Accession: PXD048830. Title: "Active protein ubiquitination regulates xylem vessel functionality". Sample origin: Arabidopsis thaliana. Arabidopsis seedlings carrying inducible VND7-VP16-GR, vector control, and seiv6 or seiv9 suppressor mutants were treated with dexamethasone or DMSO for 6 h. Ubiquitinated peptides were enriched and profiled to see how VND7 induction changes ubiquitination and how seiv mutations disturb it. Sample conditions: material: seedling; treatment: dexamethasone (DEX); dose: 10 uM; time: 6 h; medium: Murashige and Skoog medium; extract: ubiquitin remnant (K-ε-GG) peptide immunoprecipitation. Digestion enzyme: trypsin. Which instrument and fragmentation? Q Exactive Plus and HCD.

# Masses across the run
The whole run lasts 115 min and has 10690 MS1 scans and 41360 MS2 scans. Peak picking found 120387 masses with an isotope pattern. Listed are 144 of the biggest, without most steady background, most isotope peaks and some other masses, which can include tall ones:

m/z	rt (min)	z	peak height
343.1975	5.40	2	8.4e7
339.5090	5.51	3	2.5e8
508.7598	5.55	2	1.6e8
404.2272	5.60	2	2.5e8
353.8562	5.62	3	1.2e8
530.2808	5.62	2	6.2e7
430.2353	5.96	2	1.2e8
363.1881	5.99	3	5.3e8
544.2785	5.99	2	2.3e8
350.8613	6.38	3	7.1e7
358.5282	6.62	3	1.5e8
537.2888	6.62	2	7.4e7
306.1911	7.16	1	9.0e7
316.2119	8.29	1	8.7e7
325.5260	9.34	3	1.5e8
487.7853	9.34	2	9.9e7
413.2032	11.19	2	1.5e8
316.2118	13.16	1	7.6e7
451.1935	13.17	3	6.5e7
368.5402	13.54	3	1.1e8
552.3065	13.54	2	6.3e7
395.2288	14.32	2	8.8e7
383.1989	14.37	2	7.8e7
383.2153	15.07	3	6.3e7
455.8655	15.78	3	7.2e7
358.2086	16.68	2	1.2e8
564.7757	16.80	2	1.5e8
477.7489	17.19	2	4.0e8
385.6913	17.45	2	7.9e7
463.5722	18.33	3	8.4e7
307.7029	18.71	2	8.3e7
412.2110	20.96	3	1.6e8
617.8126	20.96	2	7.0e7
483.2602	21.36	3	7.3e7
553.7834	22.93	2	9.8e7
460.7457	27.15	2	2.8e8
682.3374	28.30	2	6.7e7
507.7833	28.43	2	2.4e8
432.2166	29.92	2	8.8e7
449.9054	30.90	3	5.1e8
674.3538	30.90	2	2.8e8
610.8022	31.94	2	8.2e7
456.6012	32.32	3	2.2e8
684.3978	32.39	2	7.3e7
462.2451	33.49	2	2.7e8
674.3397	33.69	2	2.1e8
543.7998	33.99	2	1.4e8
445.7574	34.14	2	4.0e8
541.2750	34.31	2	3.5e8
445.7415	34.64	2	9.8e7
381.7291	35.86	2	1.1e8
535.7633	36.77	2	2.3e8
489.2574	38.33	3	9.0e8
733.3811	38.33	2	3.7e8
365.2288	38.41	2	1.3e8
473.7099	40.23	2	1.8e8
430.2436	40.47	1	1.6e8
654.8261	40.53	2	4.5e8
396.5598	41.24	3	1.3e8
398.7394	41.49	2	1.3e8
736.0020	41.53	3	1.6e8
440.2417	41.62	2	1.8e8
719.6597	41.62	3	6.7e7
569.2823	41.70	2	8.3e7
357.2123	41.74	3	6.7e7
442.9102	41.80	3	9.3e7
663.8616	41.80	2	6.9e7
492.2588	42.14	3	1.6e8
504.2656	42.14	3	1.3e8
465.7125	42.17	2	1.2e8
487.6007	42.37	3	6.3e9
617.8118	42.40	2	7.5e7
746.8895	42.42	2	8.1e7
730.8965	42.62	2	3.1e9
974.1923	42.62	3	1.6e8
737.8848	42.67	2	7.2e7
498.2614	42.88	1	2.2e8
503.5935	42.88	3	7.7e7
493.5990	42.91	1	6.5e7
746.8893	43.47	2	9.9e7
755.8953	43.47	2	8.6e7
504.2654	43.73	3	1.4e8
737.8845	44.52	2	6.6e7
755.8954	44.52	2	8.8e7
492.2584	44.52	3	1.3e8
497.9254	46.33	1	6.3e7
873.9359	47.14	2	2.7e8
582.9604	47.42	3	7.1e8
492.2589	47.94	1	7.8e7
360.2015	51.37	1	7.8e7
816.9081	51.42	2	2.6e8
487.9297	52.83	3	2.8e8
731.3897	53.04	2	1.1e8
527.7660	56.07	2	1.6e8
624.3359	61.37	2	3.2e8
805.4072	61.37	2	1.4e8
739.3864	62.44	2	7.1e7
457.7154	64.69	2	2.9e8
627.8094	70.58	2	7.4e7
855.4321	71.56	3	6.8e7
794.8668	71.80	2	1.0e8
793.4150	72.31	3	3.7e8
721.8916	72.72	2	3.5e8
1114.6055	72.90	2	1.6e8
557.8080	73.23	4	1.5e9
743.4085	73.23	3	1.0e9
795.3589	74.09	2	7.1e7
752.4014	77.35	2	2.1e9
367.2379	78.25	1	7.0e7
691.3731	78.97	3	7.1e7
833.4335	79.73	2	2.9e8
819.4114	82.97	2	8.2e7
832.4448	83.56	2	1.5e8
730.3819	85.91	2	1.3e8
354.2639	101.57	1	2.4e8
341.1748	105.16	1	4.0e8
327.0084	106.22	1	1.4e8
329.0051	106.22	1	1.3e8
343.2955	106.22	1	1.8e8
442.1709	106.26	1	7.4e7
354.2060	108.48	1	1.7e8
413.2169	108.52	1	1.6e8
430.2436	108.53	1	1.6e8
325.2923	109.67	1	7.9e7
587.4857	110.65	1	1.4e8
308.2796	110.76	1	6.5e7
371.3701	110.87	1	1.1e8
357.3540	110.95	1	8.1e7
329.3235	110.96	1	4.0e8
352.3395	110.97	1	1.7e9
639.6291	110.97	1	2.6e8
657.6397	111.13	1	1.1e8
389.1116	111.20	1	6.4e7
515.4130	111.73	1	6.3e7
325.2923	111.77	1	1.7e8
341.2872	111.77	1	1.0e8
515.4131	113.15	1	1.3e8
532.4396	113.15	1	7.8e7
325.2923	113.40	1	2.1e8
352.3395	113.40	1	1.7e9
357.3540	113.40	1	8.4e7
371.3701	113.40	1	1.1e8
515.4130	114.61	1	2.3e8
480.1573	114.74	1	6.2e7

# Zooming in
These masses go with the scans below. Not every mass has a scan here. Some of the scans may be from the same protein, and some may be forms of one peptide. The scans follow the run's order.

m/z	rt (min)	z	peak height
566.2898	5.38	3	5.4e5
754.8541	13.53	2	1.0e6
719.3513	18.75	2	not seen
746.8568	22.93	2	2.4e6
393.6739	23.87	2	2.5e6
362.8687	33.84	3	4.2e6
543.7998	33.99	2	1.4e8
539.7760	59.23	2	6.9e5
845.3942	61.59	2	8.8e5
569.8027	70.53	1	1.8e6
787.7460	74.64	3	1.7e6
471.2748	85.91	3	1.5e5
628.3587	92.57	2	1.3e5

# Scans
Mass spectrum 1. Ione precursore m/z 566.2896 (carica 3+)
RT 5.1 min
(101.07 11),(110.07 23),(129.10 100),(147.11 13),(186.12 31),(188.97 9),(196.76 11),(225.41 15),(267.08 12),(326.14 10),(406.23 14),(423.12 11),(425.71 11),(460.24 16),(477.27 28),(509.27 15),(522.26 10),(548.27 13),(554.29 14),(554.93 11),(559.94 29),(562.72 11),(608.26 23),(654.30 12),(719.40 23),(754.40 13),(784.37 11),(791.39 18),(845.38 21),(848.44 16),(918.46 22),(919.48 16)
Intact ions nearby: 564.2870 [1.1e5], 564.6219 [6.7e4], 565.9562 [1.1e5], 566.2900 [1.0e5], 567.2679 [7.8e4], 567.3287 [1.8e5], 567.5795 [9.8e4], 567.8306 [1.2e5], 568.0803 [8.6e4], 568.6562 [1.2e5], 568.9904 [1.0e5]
Assignments:
147.11 y(1) +K
406.23 y(4) +SAT
477.27 y(5) +A
719.40 y(6) +K[GG]
848.44 y(7) +E
919.48 y(8) +A
460.24 y(8)(2+)
784.37 y(15)(2+)
129.10 y(1)-H2O
101.07 imm(Q)
Peptide call: KSTASSSQAEK[GG]ASATK selected as M+1 (90%)

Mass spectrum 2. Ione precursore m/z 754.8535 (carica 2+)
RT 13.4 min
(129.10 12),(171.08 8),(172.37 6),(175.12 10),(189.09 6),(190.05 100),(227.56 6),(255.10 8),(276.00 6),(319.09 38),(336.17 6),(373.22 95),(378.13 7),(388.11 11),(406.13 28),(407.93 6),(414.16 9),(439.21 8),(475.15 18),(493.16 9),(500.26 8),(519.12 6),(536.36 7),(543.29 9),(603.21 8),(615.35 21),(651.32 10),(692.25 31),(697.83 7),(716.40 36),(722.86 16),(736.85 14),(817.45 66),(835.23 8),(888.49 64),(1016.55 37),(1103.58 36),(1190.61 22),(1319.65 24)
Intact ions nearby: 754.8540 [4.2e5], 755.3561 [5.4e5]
Assignments:
175.12 y(1) +R
373.22 y(3) +PT
615.35 y(4) +K[GG]
716.40 y(5) +T
817.45 y(6) +T
888.49 y(7) +A
1016.55 y(8) +Q
1103.58 y(9) +S
1190.61 y(10) +S
1319.65 y(11) +E
190.05 b(1) +[Acetyl]-M[Oxidation]
319.09 b(2) +E
406.13 b(3) +S
493.16 b(4) +S
692.25 b(6) +QA
500.26 y(8)-NH3(2+)
543.29 y(9)-H2O(2+)
651.32 y(11)-H2O(2+)
255.10 b(2)-CH4SO
388.11 b(3)-H2O
475.15 b(4)-H2O
603.21 b(5)-H2O
378.13 a(3)
722.86 prec-CH4SO(2+)
Peptide call: [Acetyl]-M[Oxidation]ESSQATTK[GG]PTR (99%)

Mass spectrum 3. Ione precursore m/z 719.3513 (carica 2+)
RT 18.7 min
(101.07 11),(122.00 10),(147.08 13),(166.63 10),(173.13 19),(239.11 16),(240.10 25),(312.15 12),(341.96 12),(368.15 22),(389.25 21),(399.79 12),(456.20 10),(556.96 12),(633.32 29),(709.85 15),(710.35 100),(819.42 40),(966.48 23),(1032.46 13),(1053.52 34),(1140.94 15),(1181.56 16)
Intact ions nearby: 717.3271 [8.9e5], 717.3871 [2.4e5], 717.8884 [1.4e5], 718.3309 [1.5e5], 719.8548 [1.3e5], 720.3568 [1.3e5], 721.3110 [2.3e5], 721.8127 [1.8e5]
Assignments:
389.25 y(2) +K[GG]K
633.32 y(4) +DE
819.42 y(6) +SV
966.48 y(7) +F
1053.52 y(8) +S
239.11 b(2)-H2O
240.10 b(2)-NH3
368.15 b(3)-NH3
101.07 a(1)
710.35 prec-H2O(2+)
Peptide call: QQQSFSVDEK[GG]K (65%); or QQQSFSVDEKK[GG] (35%)
These differ only in where the modification sits.

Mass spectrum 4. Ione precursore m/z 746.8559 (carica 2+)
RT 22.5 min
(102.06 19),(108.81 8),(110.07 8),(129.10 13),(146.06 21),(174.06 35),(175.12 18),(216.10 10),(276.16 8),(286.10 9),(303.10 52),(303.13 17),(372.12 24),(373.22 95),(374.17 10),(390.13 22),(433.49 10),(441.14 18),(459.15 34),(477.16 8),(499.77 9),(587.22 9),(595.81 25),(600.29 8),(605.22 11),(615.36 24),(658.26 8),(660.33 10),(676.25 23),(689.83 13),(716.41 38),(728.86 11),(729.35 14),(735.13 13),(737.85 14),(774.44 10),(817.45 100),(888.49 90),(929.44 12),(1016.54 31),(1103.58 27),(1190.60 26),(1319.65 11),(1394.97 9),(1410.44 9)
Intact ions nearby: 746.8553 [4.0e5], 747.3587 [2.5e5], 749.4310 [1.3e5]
Against scan 2, the neutral mass is about 16.00 Da lighter. Shared peaks include that scan's y(4), y(5), y(6), y(7), y(8), y(9), y(10) and y(11). Moved by the same mass: that scan's b(1) to 174.06, b(2) to 303.10, b(3) to 390.13, b(4) to 477.16, b(6) to 676.25.
Assignments:
175.12 y(1) +R
276.16 y(2) +T
373.22 y(3) +P
615.36 y(4) +K[GG]
716.41 y(5) +T
817.45 y(6) +T
888.49 y(7) +A
1016.54 y(8) +Q
1103.58 y(9) +S
1190.60 y(10) +S
595.81 y(10)(2+)
1319.65 y(11) +E
660.33 y(11)(2+)
174.06 b(1) +[Acetyl]-M
303.10 b(2) +E
390.13 b(3) +S
477.16 b(4) +S
605.22 b(5) +Q
676.25 b(6) +A
499.77 y(8)-H2O(2+)
372.12 b(3)-H2O
459.15 b(4)-H2O
587.22 b(5)-H2O
658.26 b(6)-H2O
146.06 a(1)
737.85 prec-H2O(2+)
216.10 internal-SQ
303.13 internal-SSQ
374.17 internal-SSQA
102.06 imm(E)
Peptide call: [Acetyl]-MESSQATTK[GG]PTR (99%)

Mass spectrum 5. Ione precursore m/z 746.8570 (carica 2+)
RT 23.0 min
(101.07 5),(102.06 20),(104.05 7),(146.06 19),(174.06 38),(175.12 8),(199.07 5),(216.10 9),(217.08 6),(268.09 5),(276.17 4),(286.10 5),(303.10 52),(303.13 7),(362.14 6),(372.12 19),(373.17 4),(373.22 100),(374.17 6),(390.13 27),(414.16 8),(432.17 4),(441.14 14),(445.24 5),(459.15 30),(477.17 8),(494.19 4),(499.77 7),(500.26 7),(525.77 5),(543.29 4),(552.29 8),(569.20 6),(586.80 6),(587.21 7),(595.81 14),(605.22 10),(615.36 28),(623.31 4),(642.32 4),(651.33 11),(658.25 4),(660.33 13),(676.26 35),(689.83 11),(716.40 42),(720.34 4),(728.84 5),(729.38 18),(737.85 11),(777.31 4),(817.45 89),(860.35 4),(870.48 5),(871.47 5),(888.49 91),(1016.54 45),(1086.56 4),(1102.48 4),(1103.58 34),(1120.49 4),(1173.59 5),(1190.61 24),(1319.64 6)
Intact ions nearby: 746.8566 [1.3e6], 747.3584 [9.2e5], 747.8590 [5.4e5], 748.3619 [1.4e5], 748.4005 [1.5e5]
The same precursor as scan 4. The peaks in common include that scan's y(5), y(6), y(7), y(8), y(9), y(10), y(10)(2+) and y(11)(2+).
Assignments:
175.12 y(1) +R
276.17 y(2) +T
373.22 y(3) +P
615.36 y(4) +K[GG]
716.40 y(5) +T
817.45 y(6) +T
888.49 y(7) +A
1016.54 y(8) +Q
1103.58 y(9) +S
552.29 y(9)(2+)
1190.61 y(10) +S
595.81 y(10)(2+)
660.33 y(11)(2+) +E
174.06 b(1) +[Acetyl]-M
303.10 b(2) +E
390.13 b(3) +S
477.17 b(4) +S
605.22 b(5) +Q
676.26 b(6) +A
777.31 b(7) +T
1120.49 b(9) +TK[GG]
870.48 y(7)-H2O
871.47 y(7)-NH3
499.77 y(8)-H2O(2+)
500.26 y(8)-NH3(2+)
1086.56 y(9)-NH3
543.29 y(9)-H2O(2+)
1173.59 y(10)-NH3
586.80 y(10)-H2O(2+)
651.33 y(11)-H2O(2+)
372.12 b(3)-H2O
459.15 b(4)-H2O
587.21 b(5)-H2O
658.25 b(6)-H2O
860.35 b(8)-H2O
1102.48 b(9)-H2O
146.06 a(1)
362.14 a(3)
737.85 prec-H2O(2+)
199.07 internal-ES-H2O
216.10 internal-SQ
217.08 internal-ES
303.13 internal-SSQ
432.17 internal-ESSQ
445.24 internal-TTK[GG]
101.07 imm(Q)
102.06 imm(E)
104.05 imm(M)
Peptide call: [Acetyl]-MESSQATTK[GG]PTR (99%)

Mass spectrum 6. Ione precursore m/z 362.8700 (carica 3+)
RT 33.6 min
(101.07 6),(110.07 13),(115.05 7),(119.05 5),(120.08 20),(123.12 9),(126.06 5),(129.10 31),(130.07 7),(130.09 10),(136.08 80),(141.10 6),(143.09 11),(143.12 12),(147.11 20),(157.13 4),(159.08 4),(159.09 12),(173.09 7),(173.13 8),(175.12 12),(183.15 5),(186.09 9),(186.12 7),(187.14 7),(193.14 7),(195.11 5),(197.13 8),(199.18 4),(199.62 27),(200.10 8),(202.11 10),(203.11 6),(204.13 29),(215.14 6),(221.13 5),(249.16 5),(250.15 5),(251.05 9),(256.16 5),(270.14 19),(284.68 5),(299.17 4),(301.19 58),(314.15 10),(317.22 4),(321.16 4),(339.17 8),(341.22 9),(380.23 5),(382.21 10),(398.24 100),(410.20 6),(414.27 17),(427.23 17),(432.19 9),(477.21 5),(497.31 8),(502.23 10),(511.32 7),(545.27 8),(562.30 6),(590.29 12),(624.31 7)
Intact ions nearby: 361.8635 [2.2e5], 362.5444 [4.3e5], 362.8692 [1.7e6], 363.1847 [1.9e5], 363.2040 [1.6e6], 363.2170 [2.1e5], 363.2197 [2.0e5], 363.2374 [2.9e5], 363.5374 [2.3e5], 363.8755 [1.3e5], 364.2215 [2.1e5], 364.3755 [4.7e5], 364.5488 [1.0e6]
Assignments:
147.11 y(1) +K
204.13 y(2) +G
301.19 y(3) +P
398.24 y(4) +P
199.62 y(4)(2+)
497.31 y(5) +V
249.16 y(5)(2+)
115.05 b(2) +GG
186.09 b(3) +A
314.15 b(4) +Q
427.23 b(5) +L
590.29 b(6) +Y
129.10 y(1)-H2O
130.09 y(1)-NH3
186.12 y(2)-H2O
380.23 y(4)-H2O
410.20 b(5)-NH3
562.30 a(6)
195.11 internal-PP
197.13 internal-VP
200.10 internal-AQ
101.07 imm(Q)
136.08 imm(Y)
Peptide call: GGAQLYVPPGK (99%)

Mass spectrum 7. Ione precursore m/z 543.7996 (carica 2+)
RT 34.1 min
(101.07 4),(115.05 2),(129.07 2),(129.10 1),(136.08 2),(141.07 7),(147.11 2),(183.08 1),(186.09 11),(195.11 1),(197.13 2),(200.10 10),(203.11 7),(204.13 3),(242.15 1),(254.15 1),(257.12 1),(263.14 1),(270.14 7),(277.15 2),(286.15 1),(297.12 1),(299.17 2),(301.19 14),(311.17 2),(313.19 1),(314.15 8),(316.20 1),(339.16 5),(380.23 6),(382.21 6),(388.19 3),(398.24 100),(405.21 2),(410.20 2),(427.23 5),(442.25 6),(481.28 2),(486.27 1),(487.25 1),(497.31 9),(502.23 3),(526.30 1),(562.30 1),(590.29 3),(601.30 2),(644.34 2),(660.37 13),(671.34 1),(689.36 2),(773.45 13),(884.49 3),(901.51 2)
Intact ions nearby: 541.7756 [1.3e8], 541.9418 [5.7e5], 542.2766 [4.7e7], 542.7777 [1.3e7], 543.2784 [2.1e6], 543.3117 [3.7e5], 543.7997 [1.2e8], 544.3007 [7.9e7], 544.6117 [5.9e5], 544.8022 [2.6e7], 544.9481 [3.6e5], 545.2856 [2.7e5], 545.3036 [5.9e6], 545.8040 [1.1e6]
The same neutral mass as scan 6, in a different charge state and at about the same time. Shared peaks include scan 6's b(4), b(5), b(6), y(1), y(2), y(3), y(4) and y(5).
Assignments:
147.11 y(1) +K
204.13 y(2) +G
301.19 y(3) +P
398.24 y(4) +P
497.31 y(5) +V
660.37 y(6) +Y
773.45 y(7) +L
901.51 y(8) +Q
115.05 b(2) +GG
186.09 b(3) +A
314.15 b(4) +Q
427.23 b(5) +L
590.29 b(6) +Y
689.36 b(7) +V
129.10 y(1)-H2O
380.23 y(4)-H2O
884.49 y(8)-NH3
297.12 b(4)-NH3
410.20 b(5)-NH3
671.34 b(7)-H2O
286.15 a(4)
562.30 a(6)
129.07 internal-GA
195.11 internal-PP
197.13 internal-VP
200.10 internal-AQ
242.15 internal-QL
257.12 internal-GAQ
263.14 internal-YV
277.15 internal-LY
313.19 internal-AQL
405.21 internal-QLY
101.07 imm(Q)
136.08 imm(Y)
Peptide call: GGAQLYVPPGK (99%)

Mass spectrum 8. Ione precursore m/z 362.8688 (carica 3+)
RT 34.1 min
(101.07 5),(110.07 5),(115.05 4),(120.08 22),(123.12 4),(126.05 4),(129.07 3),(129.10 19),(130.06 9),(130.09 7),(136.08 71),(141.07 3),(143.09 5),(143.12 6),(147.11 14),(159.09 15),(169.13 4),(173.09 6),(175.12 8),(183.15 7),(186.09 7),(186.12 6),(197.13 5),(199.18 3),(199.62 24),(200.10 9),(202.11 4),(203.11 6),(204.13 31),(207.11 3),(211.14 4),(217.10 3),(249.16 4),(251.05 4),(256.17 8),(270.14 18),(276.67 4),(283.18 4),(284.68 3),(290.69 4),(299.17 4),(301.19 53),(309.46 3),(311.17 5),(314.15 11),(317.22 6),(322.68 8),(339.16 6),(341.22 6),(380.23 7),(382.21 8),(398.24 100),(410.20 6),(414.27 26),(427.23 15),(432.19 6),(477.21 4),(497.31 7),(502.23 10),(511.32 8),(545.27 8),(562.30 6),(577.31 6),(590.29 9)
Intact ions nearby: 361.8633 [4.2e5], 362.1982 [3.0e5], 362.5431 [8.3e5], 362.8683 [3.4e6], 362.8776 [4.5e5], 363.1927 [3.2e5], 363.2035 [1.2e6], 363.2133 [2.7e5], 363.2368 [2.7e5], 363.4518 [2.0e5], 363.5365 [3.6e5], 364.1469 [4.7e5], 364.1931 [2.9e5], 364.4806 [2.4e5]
Same neutral mass as scan 7, in a different charge state and at about the same time. Shared peaks include scan 7's b(4), b(5), b(6), y(1), y(2), y(3), y(4) and y(5).
Assignments:
147.11 y(1) +K
204.13 y(2) +G
301.19 y(3) +P
398.24 y(4) +P
199.62 y(4)(2+)
497.31 y(5) +V
249.16 y(5)(2+)
115.05 b(2) +GG
186.09 b(3) +A
314.15 b(4) +Q
427.23 b(5) +L
590.29 b(6) +Y
129.10 y(1)-H2O
130.09 y(1)-NH3
186.12 y(2)-H2O
283.18 y(3)-H2O
380.23 y(4)-H2O
410.20 b(5)-NH3
562.30 a(6)
129.07 internal-GA
169.13 internal-VP-CO
197.13 internal-VP
200.10 internal-AQ
101.07 imm(Q)
136.08 imm(Y)
Peptide call: GGAQLYVPPGK (99%)

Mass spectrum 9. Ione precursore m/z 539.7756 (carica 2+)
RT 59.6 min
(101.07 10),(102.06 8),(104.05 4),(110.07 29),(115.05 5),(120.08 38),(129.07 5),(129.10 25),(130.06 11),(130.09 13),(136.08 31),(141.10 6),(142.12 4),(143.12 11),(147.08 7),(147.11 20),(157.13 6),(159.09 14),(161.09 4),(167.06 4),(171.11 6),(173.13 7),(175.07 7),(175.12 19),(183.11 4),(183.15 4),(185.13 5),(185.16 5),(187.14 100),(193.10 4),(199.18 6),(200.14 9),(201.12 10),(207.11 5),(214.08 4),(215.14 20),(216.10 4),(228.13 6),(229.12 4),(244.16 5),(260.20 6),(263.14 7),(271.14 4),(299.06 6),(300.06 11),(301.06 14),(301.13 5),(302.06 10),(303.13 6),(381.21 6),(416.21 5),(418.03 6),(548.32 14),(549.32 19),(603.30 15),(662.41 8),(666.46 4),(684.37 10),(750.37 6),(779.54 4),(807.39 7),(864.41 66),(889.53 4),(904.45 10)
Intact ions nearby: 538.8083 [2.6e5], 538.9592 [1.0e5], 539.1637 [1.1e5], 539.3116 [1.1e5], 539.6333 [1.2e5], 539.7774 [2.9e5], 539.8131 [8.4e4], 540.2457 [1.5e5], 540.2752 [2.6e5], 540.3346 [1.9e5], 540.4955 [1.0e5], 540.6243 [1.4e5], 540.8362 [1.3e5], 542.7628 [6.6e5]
Assignments:
175.12 y(1) +R
603.30 y(5)
750.37 y(6) +F
807.39 y(7) +G
864.41 y(8) +G
215.14 b(2) +TL
187.14 a(2)
244.16 a(3)
228.13 internal-LGG
120.08 imm(F)
159.09 imm(W)
Peptide call: TLGGFGAWNR (99%)

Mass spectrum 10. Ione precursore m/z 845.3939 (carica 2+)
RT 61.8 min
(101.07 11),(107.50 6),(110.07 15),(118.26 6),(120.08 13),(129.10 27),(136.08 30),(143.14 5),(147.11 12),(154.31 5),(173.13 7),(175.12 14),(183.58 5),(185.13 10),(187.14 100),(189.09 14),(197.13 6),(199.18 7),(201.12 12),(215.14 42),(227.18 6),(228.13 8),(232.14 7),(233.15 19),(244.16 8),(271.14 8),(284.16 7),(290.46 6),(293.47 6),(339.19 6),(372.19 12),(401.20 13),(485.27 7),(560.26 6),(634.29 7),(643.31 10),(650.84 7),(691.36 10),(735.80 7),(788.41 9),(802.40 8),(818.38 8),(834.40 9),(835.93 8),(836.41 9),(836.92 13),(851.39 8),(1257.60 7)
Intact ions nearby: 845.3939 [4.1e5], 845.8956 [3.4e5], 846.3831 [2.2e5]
Assignments: nothing assigned
Peptide call: no peptide assigned

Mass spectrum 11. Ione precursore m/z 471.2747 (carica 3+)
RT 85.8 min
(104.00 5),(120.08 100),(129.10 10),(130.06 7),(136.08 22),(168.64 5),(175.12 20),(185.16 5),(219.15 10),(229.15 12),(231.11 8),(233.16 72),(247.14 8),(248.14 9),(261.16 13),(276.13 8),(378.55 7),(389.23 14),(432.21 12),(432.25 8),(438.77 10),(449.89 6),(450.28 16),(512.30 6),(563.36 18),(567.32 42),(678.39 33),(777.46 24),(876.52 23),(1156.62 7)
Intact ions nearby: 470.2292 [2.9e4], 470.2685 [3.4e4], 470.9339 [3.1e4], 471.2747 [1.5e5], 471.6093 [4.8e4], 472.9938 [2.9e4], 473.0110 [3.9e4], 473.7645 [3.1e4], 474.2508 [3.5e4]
Assignments:
175.12 y(1) +R
450.28 y(3) +FK
563.36 y(4) +I
678.39 y(5) +D
777.46 y(6) +V
389.23 y(6)(2+)
876.52 y(7) +V
438.77 y(7)(2+)
512.30 y(8)(2+) +F
261.16 b(2) +FI
567.32 y(9)-H2O(2+)
233.16 a(2)
219.15 internal-FV-CO
247.14 internal-FV
248.14 internal-QF-CO
276.13 internal-QF
120.08 imm(F)
Peptide call: FIQFVVDIFKR (99%)

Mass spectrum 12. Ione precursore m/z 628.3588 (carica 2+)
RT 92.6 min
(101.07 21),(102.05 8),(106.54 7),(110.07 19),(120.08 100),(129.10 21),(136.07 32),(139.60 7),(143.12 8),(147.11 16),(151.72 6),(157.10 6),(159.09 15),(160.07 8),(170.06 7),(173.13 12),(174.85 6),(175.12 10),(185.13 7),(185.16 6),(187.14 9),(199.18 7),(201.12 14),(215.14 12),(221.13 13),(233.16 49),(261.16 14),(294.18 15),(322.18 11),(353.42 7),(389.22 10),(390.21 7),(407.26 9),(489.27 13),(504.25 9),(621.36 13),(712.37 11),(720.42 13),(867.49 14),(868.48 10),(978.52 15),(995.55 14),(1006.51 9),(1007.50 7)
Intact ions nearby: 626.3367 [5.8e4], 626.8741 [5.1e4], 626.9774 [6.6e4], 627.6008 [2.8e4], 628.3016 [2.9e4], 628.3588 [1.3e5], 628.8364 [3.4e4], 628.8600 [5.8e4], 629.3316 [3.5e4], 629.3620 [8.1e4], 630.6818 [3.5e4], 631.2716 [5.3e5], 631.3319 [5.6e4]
Compared with scan 11, this peptide measures about 156.10 Da lighter. Shared peaks include scan 11's b(2). Moved by the same mass: that scan's y(3) to 294.18 (y(2) here), y(4) to 407.26 (y(3) here), y(6) to 621.36 (y(5) here), y(7) to 720.42 (y(6) here).
Assignments:
147.11 y(1) +K
294.18 y(2) +F
407.26 y(3) +I
621.36 y(5) +VD
720.42 y(6) +V
867.49 y(7) +F
995.55 y(8) +Q
261.16 b(2) +FI
389.22 b(3) +Q
129.10 y(1)-H2O
978.52 y(8)-NH3
489.27 y(8)-H2O(2+)
233.16 a(2)
101.07 imm(Q)
120.08 imm(F)
Peptide call: FIQFVVDIFK (99%)

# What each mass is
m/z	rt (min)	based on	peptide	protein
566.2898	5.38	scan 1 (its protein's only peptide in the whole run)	KSTASSSQAEK[GG]ASATK selected as M+1	At5g27670 (rests on one peptide)
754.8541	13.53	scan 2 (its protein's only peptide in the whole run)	[Acetyl]-M[Oxidation]ESSQATTK[GG]PTR	At5g27670 (rests on one peptide)
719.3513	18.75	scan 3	QQQSFSVDEK[GG]K (site uncertain)	IQD32
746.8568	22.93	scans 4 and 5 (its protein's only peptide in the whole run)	[Acetyl]-MESSQATTK[GG]PTR	At5g27670 (rests on one peptide)
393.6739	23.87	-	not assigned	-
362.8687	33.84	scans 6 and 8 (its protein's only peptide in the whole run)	GGAQLYVPPGK	hypothetical protein (A0A384KE43) (rests on one peptide)
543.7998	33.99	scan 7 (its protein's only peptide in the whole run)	GGAQLYVPPGK	hypothetical protein (A0A384KE43) (rests on one peptide)
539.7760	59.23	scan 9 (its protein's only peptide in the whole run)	TLGGFGAWNR	ACX2 (rests on one peptide)
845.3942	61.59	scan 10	not assigned	-
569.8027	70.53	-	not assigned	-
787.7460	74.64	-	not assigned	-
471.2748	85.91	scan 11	FIQFVVDIFKR	At3g59020
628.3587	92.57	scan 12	FIQFVVDIFK	At3g59020

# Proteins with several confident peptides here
- Scans 1, 2, 4 and 5: 2 peptides of Probable histone H2A.5 (At5g27670, Q94F49). These scans cover residues 1-12 and 130-145 of its 150 residues.
- Scans 11 and 12: 2 peptides of Importin beta-like SAD2 homolog (At3g59020, F4J738). These scans cover residues 409-419 of its 1030 residues.